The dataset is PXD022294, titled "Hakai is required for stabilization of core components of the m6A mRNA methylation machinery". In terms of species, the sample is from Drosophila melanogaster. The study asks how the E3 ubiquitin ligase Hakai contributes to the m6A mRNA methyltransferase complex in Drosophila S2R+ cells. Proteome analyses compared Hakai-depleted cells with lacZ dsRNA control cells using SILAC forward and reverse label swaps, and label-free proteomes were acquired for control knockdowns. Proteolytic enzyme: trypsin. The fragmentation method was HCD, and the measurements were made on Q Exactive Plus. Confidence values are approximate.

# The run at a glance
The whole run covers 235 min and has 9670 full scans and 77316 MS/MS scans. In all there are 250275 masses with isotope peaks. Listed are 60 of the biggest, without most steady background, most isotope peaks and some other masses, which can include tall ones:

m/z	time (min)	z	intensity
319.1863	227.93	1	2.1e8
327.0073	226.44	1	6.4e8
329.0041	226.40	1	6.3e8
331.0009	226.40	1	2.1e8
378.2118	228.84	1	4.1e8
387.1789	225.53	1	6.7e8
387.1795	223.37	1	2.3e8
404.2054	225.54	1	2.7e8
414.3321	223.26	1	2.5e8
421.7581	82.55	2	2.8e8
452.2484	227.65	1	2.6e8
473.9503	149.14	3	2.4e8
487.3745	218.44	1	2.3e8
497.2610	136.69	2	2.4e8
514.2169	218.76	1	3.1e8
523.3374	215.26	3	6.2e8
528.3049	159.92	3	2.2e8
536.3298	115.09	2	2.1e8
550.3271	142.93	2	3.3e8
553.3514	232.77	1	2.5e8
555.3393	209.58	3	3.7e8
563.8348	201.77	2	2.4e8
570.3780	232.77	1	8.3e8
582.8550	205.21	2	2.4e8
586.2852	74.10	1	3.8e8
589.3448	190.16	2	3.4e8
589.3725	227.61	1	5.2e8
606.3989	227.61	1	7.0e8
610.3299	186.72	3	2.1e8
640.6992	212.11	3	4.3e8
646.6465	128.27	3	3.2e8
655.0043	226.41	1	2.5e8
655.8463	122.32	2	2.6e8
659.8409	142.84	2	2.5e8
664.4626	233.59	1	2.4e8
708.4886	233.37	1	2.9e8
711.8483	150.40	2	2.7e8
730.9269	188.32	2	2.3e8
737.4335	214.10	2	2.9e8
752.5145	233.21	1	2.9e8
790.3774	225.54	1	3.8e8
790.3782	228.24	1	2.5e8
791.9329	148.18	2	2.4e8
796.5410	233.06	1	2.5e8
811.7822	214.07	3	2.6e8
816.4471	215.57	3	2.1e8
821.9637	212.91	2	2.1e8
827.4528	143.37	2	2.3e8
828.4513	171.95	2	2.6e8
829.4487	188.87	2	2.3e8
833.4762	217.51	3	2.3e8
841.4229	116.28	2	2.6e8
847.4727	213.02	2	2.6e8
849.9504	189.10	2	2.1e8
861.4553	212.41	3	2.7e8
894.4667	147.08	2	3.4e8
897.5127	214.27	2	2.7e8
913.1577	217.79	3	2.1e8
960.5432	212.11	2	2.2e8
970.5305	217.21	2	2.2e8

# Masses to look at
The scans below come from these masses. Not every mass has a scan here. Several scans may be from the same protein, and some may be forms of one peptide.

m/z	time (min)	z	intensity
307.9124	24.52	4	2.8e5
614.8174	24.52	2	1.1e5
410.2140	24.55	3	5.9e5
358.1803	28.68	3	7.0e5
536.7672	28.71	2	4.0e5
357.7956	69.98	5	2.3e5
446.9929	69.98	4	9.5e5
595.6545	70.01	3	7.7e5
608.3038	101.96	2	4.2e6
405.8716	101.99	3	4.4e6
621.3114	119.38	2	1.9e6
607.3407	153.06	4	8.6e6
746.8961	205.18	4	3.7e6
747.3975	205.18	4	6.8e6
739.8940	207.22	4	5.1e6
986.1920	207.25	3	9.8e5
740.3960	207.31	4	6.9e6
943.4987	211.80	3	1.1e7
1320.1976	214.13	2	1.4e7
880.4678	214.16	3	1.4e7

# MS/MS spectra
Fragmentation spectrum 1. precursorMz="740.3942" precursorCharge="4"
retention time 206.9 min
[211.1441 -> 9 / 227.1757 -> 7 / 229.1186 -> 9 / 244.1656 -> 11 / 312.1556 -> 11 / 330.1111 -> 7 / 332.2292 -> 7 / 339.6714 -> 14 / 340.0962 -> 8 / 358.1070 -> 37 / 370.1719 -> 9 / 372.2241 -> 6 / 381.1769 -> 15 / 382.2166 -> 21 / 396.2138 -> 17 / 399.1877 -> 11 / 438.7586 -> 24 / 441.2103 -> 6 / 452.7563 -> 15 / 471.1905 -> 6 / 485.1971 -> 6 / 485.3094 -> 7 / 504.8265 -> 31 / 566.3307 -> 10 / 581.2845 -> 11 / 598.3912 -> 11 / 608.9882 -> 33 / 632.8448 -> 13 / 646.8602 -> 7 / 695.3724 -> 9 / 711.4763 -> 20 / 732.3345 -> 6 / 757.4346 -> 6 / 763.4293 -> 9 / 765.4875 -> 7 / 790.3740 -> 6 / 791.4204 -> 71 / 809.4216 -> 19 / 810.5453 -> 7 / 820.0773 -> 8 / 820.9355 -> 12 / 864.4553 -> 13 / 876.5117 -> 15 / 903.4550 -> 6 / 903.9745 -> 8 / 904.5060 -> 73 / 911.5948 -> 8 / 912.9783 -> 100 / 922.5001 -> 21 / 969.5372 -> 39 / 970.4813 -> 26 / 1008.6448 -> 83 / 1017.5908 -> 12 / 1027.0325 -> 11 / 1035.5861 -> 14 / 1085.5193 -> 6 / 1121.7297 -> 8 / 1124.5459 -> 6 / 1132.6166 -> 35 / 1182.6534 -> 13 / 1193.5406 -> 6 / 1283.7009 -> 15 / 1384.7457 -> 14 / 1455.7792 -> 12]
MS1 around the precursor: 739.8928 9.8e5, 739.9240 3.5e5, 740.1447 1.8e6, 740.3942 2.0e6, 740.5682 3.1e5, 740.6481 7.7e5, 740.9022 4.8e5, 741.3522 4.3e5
Shortlist:
1. FNRYPLIIDPSGQATTFLLNEYAGKK as its M+2 isotope, probability 99%
From: Dynein heavy chain, cytoplasmic (Dhc64C, P37276)
Peaks accounted for: internal PL (211.1441), internal LI (227.1757), internal ID (229.1186), y3 (332.2292), b5²⁺ (339.6714), internal PSGQ (370.1719), b6²⁺ (396.2138), internal PSGQA (441.2103), b7²⁺ (452.7563), y5 (566.3307), b4 (581.2845), y17³⁺ (608.9882), y6 (695.3724), a6 (763.4293), b6 (791.4204), y7 (809.4216), y15²⁺ (820.9355), y16²⁺ (864.4553), a7 (876.5117), y17-H2O²⁺ (903.9745), b7 (904.5060), y17²⁺ (912.9783), y8 (922.5001), b8 (1017.5908), y19²⁺ (1027.0325), y9 (1035.5861), b9 (1132.6166), y10 (1182.6534), y11 (1283.7009), y12 (1384.7457), y13 (1455.7792)

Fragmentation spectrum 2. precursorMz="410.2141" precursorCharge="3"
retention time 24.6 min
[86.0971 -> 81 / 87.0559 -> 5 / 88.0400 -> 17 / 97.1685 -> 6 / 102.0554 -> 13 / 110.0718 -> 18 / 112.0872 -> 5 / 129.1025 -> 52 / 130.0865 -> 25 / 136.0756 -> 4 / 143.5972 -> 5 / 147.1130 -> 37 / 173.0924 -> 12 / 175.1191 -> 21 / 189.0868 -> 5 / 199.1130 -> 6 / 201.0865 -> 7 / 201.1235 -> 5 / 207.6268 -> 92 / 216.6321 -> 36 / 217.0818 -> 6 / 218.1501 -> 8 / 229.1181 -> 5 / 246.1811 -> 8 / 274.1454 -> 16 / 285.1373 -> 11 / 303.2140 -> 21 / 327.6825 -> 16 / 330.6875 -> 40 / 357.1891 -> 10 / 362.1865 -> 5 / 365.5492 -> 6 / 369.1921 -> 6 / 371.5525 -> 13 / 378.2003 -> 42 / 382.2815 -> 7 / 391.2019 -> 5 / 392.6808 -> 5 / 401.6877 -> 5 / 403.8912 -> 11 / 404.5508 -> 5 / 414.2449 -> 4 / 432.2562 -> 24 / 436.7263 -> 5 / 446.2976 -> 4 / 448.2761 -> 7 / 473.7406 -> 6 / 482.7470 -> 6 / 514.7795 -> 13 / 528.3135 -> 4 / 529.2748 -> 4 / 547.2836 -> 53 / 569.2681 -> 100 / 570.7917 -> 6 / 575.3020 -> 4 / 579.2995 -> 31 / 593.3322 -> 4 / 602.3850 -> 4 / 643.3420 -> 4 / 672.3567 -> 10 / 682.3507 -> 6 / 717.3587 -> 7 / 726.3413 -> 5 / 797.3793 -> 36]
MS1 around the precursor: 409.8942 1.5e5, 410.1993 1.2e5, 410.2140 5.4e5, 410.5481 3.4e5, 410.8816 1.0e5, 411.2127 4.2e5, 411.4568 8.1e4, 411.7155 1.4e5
Shortlist:
1. AERPDIDEKR, probability 99%
From: Dynein heavy chain, cytoplasmic (Dhc64C, P37276)
Peaks accounted for: imm. L/I (86.0971), imm. D (88.0400), imm. E (102.0554), imm. R-NH3 (112.0872), y2-NH3²⁺ (143.5972), a2 (173.0924), y1 (175.1191), b2 (201.0865), internal DI-CO (201.1235), y3-H2O²⁺ (207.6268), y3²⁺ (216.6321), internal DI (229.1181), y4²⁺ (274.1454), b5²⁺ (285.1373), y2 (303.2140), y5²⁺ (330.6875), b3 (357.1891), y3-H2O (414.2449), y3 (432.2562), y7²⁺ (436.7263), y8²⁺ (514.7795), y4-H2O (529.2748), y4 (547.2836), b5 (569.2681), y9-NH3²⁺ (570.7917), y9²⁺ (579.2995), y5-NH3 (643.3420), b6 (682.3507), b7 (797.3793)

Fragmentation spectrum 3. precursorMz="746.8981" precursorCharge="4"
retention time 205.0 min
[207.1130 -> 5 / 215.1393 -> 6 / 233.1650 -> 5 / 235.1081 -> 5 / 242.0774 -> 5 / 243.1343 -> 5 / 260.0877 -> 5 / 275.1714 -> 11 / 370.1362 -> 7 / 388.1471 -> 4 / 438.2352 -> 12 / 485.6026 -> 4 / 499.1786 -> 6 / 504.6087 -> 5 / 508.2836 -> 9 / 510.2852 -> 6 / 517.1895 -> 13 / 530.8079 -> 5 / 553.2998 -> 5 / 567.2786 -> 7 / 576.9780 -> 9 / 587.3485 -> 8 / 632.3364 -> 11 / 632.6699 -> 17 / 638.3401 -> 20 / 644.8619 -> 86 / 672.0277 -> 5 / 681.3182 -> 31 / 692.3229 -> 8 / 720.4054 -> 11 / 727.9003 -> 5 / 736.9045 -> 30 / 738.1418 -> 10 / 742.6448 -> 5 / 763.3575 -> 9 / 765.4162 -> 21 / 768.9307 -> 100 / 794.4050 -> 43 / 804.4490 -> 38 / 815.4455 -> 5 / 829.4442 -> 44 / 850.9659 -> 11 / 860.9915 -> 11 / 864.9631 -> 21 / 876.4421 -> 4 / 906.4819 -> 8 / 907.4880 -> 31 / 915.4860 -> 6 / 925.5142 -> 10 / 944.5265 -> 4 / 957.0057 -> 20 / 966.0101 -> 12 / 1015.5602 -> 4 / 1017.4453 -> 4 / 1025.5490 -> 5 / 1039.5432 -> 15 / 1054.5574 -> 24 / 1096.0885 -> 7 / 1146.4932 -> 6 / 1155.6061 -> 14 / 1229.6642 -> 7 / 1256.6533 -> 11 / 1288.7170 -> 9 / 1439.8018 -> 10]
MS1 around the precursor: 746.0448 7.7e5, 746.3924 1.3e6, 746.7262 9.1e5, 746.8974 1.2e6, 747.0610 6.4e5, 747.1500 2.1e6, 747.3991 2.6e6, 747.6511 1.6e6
Shortlist:
1. RFNRYPLIIDPSGQATTFLLNEYAGK, probability 99%
From: Dynein heavy chain, cytoplasmic (Dhc64C, P37276)
Peaks accounted for: internal YA-CO (207.1130), internal YA (235.1081), y3 (275.1714), y4 (438.2352), b8²⁺ (530.8079), b14³⁺ (553.2998), y5 (567.2786), b15³⁺ (576.9780), b9²⁺ (587.3485), b10²⁺ (644.8619), y6 (681.3182), b12-H2O²⁺ (727.9003), b12²⁺ (736.9045), parent-NH3⁴⁺ (742.6448), b13²⁺ (765.4162), y7 (794.4050), b14²⁺ (829.4442), b15²⁺ (864.9631), b16-H2O²⁺ (906.4819), y8 (907.4880), b16²⁺ (915.4860), b17-H2O²⁺ (957.0057), b17²⁺ (966.0101), b18²⁺ (1039.5432), y9 (1054.5574), b19²⁺ (1096.0885), y10 (1155.6061), y11 (1256.6533), b10 (1288.7170)

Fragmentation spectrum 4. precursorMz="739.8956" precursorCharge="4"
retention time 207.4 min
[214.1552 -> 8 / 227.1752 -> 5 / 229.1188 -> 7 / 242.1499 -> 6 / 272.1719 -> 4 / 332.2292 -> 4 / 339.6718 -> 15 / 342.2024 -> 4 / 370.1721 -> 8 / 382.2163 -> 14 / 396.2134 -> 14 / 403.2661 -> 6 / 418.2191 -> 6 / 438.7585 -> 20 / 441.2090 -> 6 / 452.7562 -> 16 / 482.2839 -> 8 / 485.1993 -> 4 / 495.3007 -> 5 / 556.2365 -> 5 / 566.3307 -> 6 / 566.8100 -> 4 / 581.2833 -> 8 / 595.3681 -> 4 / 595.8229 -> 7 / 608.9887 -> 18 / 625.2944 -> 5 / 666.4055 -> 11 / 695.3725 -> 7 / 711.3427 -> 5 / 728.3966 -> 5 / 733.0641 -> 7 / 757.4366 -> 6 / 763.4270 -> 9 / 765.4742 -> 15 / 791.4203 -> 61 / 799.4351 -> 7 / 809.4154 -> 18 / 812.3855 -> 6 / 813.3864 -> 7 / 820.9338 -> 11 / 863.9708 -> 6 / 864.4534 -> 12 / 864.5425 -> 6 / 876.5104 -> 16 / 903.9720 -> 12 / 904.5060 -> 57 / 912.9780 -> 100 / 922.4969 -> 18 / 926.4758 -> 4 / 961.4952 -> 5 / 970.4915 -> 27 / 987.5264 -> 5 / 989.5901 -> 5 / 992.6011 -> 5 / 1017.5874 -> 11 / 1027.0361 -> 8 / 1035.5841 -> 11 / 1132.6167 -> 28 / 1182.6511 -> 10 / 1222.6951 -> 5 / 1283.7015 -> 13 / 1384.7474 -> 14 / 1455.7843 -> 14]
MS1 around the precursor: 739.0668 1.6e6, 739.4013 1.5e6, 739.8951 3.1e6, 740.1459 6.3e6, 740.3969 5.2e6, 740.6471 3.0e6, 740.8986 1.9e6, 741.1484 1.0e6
Shortlist:
1. FNRYPLIIDPSGQATTFLLNEYAGKK, probability 99%
From: Dynein heavy chain, cytoplasmic (Dhc64C, P37276)
Peaks accounted for: internal LI (227.1752), internal ID (229.1188), y3 (332.2292), b5²⁺ (339.6718), internal IID (342.2024), internal PSGQ (370.1721), b6²⁺ (396.2134), y4 (403.2661), b3 (418.2191), internal PSGQA (441.2090), b7²⁺ (452.7562), y5 (566.3307), b9²⁺ (566.8100), b4 (581.2833), y17³⁺ (608.9887), y6 (695.3725), y13²⁺ (728.3966), a6 (763.4270), b6 (791.4203), y7 (809.4154), y15²⁺ (820.9338), y16²⁺ (864.4534), a7 (876.5104), y17-H2O²⁺ (903.9720), b7 (904.5060), y17²⁺ (912.9780), y8 (922.4969), b17²⁺ (961.4952), y18²⁺ (970.4915), a8 (989.5901), b8 (1017.5874), y19²⁺ (1027.0361), y9 (1035.5841), b9 (1132.6167), y10 (1182.6511), y11 (1283.7015), y12 (1384.7474), y13 (1455.7843)

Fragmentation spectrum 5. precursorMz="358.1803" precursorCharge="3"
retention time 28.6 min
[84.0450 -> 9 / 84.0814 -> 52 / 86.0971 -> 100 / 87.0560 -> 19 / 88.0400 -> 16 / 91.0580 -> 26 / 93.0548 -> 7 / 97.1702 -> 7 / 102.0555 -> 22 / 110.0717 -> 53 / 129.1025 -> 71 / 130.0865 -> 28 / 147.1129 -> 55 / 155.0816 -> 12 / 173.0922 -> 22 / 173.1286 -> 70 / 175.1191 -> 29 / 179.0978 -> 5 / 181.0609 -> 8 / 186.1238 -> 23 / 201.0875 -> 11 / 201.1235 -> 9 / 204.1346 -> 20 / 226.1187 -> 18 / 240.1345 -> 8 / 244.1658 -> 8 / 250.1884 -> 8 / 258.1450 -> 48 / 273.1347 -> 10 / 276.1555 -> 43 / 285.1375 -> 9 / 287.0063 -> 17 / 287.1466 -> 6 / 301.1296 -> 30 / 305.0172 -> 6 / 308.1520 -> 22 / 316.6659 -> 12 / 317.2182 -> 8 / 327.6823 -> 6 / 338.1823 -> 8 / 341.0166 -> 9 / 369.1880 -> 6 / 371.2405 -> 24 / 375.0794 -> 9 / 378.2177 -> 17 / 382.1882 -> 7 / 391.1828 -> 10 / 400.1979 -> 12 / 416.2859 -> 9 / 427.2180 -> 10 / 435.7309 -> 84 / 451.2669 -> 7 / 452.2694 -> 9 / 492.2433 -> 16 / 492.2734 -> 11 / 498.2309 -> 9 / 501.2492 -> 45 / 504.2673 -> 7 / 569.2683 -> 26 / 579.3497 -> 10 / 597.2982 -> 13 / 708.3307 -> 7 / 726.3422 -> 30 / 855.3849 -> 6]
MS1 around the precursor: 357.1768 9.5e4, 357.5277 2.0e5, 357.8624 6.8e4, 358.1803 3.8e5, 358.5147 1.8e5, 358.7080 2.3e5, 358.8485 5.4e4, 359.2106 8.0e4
Compared with scan 2, the neutral mass is about 156.10 Da lighter. Shared peaks include scan 2's b2, b5 and b5²⁺. Moved by the same mass, divided by the ion's charge: scan 2's y2 to 147.1129 (y1 here), y3 to 276.1555 (y2 here), y4 to 391.1828 (y3 here), y9²⁺ to 501.2492 (y8²⁺ here).
Shortlist:
1. AERPDIDEK, probability 99%
From: Dynein heavy chain, cytoplasmic (Dhc64C, P37276)
Peaks accounted for: imm. E-H2O (84.0450), imm. K-NH3 (84.0814), imm. L/I (86.0971), imm. D (88.0400), imm. E (102.0555), y1-H2O (129.1025), y1-NH3 (130.0865), y1 (147.1129), a2 (173.0922), b3²⁺ (179.0978), b2 (201.0875), y2-H2O (258.1450), y2 (276.1555), b5²⁺ (285.1375), internal RPD (369.1880), y3 (391.1828), y8-H2O²⁺ (492.2433), internal ERPD (498.2309), y8²⁺ (501.2492), y4 (504.2673), b5 (569.2683)

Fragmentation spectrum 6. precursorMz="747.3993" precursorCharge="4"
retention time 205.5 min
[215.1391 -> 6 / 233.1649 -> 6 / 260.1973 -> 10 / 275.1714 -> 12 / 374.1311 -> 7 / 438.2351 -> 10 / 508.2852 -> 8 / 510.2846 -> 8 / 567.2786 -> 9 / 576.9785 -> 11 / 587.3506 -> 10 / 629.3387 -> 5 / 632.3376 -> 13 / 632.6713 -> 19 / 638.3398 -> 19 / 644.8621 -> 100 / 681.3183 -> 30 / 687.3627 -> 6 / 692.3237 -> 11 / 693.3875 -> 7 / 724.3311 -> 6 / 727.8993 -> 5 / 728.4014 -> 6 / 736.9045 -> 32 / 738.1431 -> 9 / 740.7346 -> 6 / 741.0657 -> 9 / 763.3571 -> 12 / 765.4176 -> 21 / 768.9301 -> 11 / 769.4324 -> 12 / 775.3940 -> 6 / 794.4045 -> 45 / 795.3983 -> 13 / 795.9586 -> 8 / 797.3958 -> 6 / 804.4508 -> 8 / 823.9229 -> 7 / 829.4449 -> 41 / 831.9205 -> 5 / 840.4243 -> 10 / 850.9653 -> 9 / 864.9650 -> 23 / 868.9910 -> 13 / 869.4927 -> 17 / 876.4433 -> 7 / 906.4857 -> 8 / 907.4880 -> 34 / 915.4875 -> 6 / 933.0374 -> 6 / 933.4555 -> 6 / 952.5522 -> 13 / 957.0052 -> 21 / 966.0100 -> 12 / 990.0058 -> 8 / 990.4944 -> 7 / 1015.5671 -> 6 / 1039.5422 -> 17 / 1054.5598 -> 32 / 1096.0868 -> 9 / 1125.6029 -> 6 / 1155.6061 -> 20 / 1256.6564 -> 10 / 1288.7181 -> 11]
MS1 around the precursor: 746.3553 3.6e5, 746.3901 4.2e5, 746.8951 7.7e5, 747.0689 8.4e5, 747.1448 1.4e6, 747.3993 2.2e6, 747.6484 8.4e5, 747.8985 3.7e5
Shortlist:
1. RFNRYPLIIDPSGQATTFLLNEYAGK as its M+2 isotope, probability 99%
From: Dynein heavy chain, cytoplasmic (Dhc64C, P37276)
Peaks accounted for: y3 (275.1714), y4 (438.2351), y5 (567.2786), b15³⁺ (576.9785), b9²⁺ (587.3506), b10²⁺ (644.8621), y6 (681.3183), b11²⁺ (693.3875), b12-H2O²⁺ (727.8993), b12-H2O²⁺ M+1 (728.4014), b12²⁺ (736.9045), b13²⁺ (765.4176), y7 (794.4045), b14²⁺ (829.4449), y16-NH3²⁺ (840.4243), b15²⁺ (864.9650), b16-H2O²⁺ (906.4857), y8 (907.4880), b16²⁺ (915.4875), b17-H2O²⁺ (957.0052), b17²⁺ (966.0100), b18²⁺ (1039.5422), y9 (1054.5598), b19²⁺ (1096.0868), y10 (1155.6061), y11 (1256.6564), b10 (1288.7181)

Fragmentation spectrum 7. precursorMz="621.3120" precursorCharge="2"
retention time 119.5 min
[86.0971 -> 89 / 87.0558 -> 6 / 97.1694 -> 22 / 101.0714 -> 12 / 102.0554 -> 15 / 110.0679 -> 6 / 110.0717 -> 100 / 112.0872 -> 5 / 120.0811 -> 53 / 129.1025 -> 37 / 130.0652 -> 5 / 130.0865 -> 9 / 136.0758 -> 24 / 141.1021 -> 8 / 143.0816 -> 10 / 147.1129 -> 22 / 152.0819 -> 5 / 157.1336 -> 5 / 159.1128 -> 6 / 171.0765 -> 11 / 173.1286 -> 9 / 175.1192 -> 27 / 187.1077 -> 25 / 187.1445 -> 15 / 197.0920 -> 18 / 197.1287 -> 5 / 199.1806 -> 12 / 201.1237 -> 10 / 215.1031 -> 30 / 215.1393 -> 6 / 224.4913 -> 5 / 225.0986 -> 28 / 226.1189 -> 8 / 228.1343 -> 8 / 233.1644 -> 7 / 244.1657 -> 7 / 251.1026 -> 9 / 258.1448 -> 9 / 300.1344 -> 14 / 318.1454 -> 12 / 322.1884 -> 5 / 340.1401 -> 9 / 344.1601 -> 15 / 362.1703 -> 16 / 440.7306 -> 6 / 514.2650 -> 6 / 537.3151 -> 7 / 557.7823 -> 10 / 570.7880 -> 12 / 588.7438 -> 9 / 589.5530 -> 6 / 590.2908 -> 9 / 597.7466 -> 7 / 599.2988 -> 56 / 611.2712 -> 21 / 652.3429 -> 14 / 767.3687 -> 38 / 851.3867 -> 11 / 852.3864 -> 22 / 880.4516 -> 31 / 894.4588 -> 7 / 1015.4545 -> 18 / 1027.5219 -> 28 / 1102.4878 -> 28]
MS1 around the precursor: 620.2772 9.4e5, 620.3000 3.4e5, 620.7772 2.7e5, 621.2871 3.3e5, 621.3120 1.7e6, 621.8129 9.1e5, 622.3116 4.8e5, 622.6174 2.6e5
Shortlist:
1. (+26.02)-TSFLDDSFRK, probability 75%
2. something unlisted, probability 25%
From: Dynein heavy chain, cytoplasmic (Dhc64C, P37276), if the peptide is right
Peaks accounted for: imm. L/I (86.0971), imm. R-NH3 (112.0872), imm. F (120.0811), y1-H2O (129.1025), y1-NH3 (130.0865), y1 (147.1129), a2 (187.1077), b2-H2O (197.0920), b2 (215.1031), b3-H2O (344.1601), b3 (362.1703), y7²⁺ (440.7306), y8²⁺ (514.2650), y4 (537.3151), y9²⁺ (557.7823), y5 (652.3429), y6 (767.3687), y7 (880.4516), y8 (1027.5219)

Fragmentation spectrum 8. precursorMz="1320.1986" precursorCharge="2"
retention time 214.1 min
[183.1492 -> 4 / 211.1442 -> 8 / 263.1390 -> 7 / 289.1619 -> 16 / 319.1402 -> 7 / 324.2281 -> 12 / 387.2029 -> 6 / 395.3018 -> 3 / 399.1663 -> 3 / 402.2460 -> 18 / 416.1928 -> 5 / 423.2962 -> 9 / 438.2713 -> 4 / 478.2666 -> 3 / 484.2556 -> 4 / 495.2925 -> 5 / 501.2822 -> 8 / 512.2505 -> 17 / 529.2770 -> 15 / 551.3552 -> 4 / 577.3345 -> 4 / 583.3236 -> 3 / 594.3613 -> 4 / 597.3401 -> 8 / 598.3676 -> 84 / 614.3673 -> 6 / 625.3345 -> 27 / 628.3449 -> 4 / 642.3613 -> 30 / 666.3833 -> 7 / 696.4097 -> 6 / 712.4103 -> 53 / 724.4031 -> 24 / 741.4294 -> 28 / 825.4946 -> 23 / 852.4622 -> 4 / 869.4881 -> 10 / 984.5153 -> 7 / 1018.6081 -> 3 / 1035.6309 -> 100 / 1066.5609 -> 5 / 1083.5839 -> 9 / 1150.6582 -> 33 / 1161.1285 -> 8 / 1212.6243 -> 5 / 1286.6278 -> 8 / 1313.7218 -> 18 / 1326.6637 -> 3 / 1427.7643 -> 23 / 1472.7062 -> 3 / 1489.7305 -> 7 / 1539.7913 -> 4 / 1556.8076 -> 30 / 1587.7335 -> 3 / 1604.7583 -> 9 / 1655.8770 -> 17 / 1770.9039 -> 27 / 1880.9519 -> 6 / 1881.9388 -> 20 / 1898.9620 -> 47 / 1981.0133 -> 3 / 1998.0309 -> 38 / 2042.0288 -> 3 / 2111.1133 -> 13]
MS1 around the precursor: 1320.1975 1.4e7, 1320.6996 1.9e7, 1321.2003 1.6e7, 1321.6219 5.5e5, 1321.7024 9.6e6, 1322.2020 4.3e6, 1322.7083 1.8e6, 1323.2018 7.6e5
Shortlist:
1. FGNPLLVQDVENYDPILNPVLNR, probability 99%
From: Dynein heavy chain, cytoplasmic (Dhc64C, P37276)
Peaks accounted for: internal PL-CO (183.1492), internal PL (211.1442), y2 (289.1619), b3 (319.1402), internal PLL (324.2281), b4-NH3 (399.1663), y3 (402.2460), b4 (416.1928), internal PLLV (423.2962), internal NPLL (438.2713), a5 (501.2822), b5-NH3 (512.2505), b5 (529.2770), internal PLLVQ (551.3552), y5 (598.3676), a6 (614.3673), b6-NH3 (625.3345), b6 (642.3613), internal PLLVQD (666.3833), y6 (712.4103), b7-NH3 (724.4031), b7 (741.4294), y7 (825.4946), b8-NH3 (852.4622), b8 (869.4881), b9 (984.5153), y9-NH3 (1018.6081), y9 (1035.6309), b10-NH3 (1066.5609), b10 (1083.5839), y10 (1150.6582), y20²⁺ (1161.1285), b11 (1212.6243), y11 (1313.7218), b12 (1326.6637), y12 (1427.7643), b13-NH3 (1472.7062), b13 (1489.7305), y13-NH3 (1539.7913), y13 (1556.8076), b14-NH3 (1587.7335), b14 (1604.7583), y14 (1655.8770), y15 (1770.9039), y16-H2O (1880.9519), y16-NH3 (1881.9388), y16 (1898.9620), y17-NH3 (1981.0133), y17 (1998.0309), b18 (2042.0288), y18 (2111.1133)

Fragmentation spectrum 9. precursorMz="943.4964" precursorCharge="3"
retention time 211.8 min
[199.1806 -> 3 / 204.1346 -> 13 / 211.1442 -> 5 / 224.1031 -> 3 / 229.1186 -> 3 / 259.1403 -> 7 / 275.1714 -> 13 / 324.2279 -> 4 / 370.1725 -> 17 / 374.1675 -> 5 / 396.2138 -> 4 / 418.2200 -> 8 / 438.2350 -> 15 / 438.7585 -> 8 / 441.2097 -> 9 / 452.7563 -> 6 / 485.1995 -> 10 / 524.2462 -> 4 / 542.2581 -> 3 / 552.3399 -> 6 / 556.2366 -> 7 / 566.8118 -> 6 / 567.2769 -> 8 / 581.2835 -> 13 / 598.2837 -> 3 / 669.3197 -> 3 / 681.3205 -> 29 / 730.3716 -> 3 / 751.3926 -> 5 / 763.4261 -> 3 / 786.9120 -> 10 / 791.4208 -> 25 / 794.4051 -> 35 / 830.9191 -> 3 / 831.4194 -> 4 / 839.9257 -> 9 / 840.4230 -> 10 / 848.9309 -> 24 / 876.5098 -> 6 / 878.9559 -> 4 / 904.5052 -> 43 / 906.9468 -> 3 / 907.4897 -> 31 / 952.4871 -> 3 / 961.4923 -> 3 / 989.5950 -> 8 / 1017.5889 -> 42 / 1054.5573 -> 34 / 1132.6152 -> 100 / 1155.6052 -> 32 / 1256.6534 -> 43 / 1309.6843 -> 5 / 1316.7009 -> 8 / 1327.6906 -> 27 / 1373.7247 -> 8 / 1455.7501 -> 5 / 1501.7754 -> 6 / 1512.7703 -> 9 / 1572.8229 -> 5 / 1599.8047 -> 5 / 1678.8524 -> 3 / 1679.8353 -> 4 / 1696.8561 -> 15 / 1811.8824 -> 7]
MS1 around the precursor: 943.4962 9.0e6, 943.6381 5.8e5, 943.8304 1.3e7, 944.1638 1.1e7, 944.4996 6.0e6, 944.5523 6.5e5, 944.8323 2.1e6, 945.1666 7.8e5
Against scan 4, this peptide measures about 128.09 Da lighter. Shared peaks include scan 4's b6, b6²⁺, b7, b7²⁺, b8, b9, b9²⁺ and b17²⁺. Shifted by that mass: scan 4's y5 to 438.2350 (y4 here), y6 to 567.2769 (y5 here), y7 to 681.3205 (y6 here), y8 to 794.4051 (y7 here), y9 to 907.4897 (y8 here).
Shortlist:
1. FNRYPLIIDPSGQATTFLLNEYAGK, probability 99%
From: Dynein heavy chain, cytoplasmic (Dhc64C, P37276)
Peaks accounted for: y2 (204.1346), internal PL (211.1442), internal ID (229.1186), y3 (275.1714), internal PLI (324.2279), internal PSGQ (370.1725), b6²⁺ (396.2138), b3 (418.2200), y4 (438.2350), internal PSGQA (441.2097), b7²⁺ (452.7563), internal PSGQAT (542.2581), internal PLIID (552.3399), b9²⁺ (566.8118), y5 (567.2769), b4 (581.2835), y6 (681.3205), b13²⁺ (751.3926), a6 (763.4261), b14²⁺ (786.9120), b6 (791.4208), y7 (794.4051), y16-H2O²⁺ (839.9257), y16-NH3²⁺ (840.4230), y16²⁺ (848.9309), a7 (876.5098), b16-H2O²⁺ (878.9559), b7 (904.5052), y8 (907.4897), b17-H2O²⁺ (952.4871), b17²⁺ (961.4923), a8 (989.5950), b8 (1017.5889), y9 (1054.5573), b9 (1132.6152), y10 (1155.6052), y11 (1256.6534), y12-H2O (1309.6843), b11 (1316.7009), y12 (1327.6906), b12 (1373.7247), y13 (1455.7501), b13 (1501.7754), y14 (1512.7703), b14 (1572.8229), y15 (1599.8047), y16-H2O (1678.8524), y16-NH3 (1679.8353), y16 (1696.8561), y17 (1811.8824)

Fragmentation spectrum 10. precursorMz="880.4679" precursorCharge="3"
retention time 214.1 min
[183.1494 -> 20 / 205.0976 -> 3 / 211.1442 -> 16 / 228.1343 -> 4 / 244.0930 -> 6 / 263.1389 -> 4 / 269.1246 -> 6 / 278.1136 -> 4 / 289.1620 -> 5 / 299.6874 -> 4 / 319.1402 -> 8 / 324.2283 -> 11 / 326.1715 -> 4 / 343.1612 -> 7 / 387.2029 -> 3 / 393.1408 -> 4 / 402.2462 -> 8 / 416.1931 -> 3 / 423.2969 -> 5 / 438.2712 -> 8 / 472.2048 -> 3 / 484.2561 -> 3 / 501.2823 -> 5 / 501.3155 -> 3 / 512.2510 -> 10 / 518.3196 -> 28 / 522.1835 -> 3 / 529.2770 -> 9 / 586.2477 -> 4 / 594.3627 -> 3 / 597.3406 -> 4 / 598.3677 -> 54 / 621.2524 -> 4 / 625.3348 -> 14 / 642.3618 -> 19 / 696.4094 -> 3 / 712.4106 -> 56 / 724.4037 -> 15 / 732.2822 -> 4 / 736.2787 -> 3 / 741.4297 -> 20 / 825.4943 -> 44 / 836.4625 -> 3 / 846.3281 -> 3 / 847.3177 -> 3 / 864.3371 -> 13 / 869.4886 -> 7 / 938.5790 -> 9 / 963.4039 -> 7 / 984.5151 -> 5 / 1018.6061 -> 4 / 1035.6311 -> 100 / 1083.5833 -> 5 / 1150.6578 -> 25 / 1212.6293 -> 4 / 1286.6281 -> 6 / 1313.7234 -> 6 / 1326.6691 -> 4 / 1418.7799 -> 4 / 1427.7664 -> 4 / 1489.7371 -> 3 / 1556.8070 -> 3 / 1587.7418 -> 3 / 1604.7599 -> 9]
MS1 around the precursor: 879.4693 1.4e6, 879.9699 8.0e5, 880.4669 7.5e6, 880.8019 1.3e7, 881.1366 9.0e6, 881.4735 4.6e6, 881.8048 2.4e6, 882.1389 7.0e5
The same neutral mass as scan 8, at another charge and at about the same time. The peaks in common include that scan's y5, y6, y7, y9, y10, y11, y12 and y13.
Shortlist:
1. FGNPLLVQDVENYDPILNPVLNR, probability 99%
From: Dynein heavy chain, cytoplasmic (Dhc64C, P37276)
Peaks accounted for: internal PL-CO (183.1494), b2 (205.0976), internal PL (211.1442), internal VQ (228.1343), internal QD (244.0930), internal GNP (269.1246), internal NY (278.1136), y2 (289.1620), y5²⁺ (299.6874), b3 (319.1402), internal PLL (324.2283), internal DPI (326.1715), internal VQD (343.1612), internal NYD (393.1408), y3 (402.2462), b4 (416.1931), internal PLLV (423.2969), internal NPLL (438.2712), internal QDVE (472.2048), a5 (501.2823), y4 (501.3155), b5-NH3 (512.2510), y9²⁺ (518.3196), internal ENYD (522.1835), b5 (529.2770), y5 (598.3677), b6-NH3 (625.3348), b6 (642.3618), y6 (712.4106), b7-NH3 (724.4037), b7 (741.4297), y7 (825.4943), b8 (869.4886), y8 (938.5790), b9 (984.5151), y9-NH3 (1018.6061), y9 (1035.6311), b10 (1083.5833), y10 (1150.6578), b11 (1212.6293), y11 (1313.7234), b12 (1326.6691), y12 (1427.7664), b13 (1489.7371), y13 (1556.8070), b14-NH3 (1587.7418), b14 (1604.7599)

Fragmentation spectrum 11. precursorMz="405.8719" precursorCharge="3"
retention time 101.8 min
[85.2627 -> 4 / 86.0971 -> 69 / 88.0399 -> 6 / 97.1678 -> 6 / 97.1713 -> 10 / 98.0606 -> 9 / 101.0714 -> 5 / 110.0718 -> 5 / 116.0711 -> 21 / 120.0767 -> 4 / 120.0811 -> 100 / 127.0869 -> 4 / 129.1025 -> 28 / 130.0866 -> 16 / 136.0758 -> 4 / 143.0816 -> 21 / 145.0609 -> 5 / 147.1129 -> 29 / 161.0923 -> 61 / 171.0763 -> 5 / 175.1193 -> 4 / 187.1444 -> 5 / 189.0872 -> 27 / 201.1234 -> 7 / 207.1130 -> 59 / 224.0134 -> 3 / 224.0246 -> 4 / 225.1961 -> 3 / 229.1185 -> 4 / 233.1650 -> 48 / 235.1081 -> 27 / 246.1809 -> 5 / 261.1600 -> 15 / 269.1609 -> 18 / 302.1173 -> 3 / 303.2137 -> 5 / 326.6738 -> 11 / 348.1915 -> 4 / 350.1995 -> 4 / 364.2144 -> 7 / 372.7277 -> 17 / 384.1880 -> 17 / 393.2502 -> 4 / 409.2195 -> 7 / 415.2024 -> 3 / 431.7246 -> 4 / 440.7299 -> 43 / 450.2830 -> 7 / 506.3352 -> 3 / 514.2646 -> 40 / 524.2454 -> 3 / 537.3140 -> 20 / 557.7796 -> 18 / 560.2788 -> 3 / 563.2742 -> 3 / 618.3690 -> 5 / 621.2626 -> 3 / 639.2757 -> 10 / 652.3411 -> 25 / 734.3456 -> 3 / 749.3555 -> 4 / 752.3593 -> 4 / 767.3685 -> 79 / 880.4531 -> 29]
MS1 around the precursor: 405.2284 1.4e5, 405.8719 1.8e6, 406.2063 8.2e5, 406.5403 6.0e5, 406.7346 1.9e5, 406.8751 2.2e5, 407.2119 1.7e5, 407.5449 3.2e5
Shortlist:
1. TSFLDDSFRK, probability 99%
From: Dynein heavy chain, cytoplasmic (Dhc64C, P37276)
Peaks accounted for: imm. L/I (86.0971), imm. D (88.0399), imm. F (120.0811), y1-H2O (129.1025), y1-NH3 (130.0866), y1 (147.1129), a2 (161.0923), b2-H2O (171.0763), b2 (189.0872), internal LD-CO (201.1234), internal SF-CO (207.1130), internal LD (229.1185), internal FL-CO (233.1650), internal SF (235.1081), internal FL (261.1600), y4²⁺ (269.1609), y2 (303.2137), y5²⁺ (326.6738), internal SFL (348.1915), y6²⁺ (384.1880), y7-H2O²⁺ (431.7246), y7²⁺ (440.7299), y3 (450.2830), y8²⁺ (514.2646), y4 (537.3140), y9²⁺ (557.7796), y5 (652.3411), y6-H2O (749.3555), y6 (767.3685), y7 (880.4531)

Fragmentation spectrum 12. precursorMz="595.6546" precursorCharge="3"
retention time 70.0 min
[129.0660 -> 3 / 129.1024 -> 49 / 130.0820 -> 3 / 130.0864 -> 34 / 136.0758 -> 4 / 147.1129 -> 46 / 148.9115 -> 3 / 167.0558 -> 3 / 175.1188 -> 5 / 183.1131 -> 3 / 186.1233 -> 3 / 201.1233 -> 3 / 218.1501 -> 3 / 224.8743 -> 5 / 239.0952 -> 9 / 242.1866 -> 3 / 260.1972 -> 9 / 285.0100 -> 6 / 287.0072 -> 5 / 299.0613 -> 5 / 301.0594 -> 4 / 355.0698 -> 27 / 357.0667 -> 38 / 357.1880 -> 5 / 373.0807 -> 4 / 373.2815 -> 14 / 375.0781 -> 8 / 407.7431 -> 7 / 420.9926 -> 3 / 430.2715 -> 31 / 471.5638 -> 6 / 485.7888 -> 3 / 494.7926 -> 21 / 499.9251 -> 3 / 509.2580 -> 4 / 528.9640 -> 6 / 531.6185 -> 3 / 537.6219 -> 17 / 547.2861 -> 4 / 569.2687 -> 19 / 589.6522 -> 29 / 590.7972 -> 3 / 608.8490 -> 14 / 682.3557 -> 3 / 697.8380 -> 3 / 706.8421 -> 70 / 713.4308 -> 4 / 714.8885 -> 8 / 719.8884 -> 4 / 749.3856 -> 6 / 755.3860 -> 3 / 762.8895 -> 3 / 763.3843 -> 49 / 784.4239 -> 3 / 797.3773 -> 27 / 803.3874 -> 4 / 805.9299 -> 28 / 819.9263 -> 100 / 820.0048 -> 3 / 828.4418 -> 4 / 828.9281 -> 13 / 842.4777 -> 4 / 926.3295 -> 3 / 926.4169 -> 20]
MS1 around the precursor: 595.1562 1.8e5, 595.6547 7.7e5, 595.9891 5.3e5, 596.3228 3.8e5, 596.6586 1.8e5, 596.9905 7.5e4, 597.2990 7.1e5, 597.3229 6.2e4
Relative to scan 2, this peptide measures about 556.32 Da heavier. The peaks in common include scan 2's b3, b5, b6 and b7. Shifted by that mass, divided by the ion's charge: scan 2's y3²⁺ to 494.7926 (y8²⁺ here), y5²⁺ to 608.8490 (y10²⁺ here), y7²⁺ to 714.8885 (y12²⁺ here).
Shortlist:
1. AERPDIDEKRSDLLK, probability 99%
From: Dynein heavy chain, cytoplasmic (Dhc64C, P37276)
Peaks accounted for: y1-H2O (129.1024), y1-NH3 (130.0864), y1 (147.1129), y2-H2O (242.1866), y2 (260.1972), b3 (357.1880), y3 (373.2815), y7²⁺ (430.2715), y8-H2O²⁺ (485.7888), y8²⁺ (494.7926), y13³⁺ (528.9640), b5 (569.2687), parent-H2O³⁺ (589.6522), y10²⁺ (608.8490), b6 (682.3557), b12-H2O²⁺ (697.8380), b12²⁺ (706.8421), y6-H2O (713.4308), y12²⁺ (714.8885), b13²⁺ (763.3843), y13-NH3²⁺ (784.4239), b7 (797.3773), b14²⁺ (819.9263), b8 (926.4169)

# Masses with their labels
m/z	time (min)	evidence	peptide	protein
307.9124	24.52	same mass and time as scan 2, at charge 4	AERPDIDEKR	Dhc64C
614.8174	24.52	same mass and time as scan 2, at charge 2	AERPDIDEKR	Dhc64C
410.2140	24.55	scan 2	AERPDIDEKR	Dhc64C
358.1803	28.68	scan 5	AERPDIDEK	Dhc64C
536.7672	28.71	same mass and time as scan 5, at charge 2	AERPDIDEK	Dhc64C
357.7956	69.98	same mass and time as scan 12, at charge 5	AERPDIDEKRSDLLK	Dhc64C
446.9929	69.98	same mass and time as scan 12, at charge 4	AERPDIDEKRSDLLK	Dhc64C
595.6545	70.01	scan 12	AERPDIDEKRSDLLK	Dhc64C
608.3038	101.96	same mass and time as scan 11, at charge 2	TSFLDDSFRK	Dhc64C
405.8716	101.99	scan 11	TSFLDDSFRK	Dhc64C
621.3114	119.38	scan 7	(+26.02)-TSFLDDSFRK (uncertain)	Dhc64C, if the peptide is right
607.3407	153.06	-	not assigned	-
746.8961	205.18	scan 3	RFNRYPLIIDPSGQATTFLLNEYAGK	Dhc64C
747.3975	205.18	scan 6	RFNRYPLIIDPSGQATTFLLNEYAGK as its M+2 isotope	Dhc64C
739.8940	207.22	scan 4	FNRYPLIIDPSGQATTFLLNEYAGKK	Dhc64C
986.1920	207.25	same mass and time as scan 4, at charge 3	FNRYPLIIDPSGQATTFLLNEYAGKK	Dhc64C
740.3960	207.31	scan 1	FNRYPLIIDPSGQATTFLLNEYAGKK as its M+2 isotope	Dhc64C
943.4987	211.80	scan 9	FNRYPLIIDPSGQATTFLLNEYAGK	Dhc64C
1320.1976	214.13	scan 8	FGNPLLVQDVENYDPILNPVLNR	Dhc64C
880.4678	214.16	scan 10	FGNPLLVQDVENYDPILNPVLNR	Dhc64C

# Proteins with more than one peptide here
- Scans 1, 2, 3, 4, 5, 6, 8, 9, 10, 11 and 12: 8 peptides of Dynein heavy chain, cytoplasmic (Dhc64C, P37276). These scans cover residues 3568-3594, 3598-3607, 3615-3637 and 3705-3719 of its 4639 residues. Scan 7 may belong here too.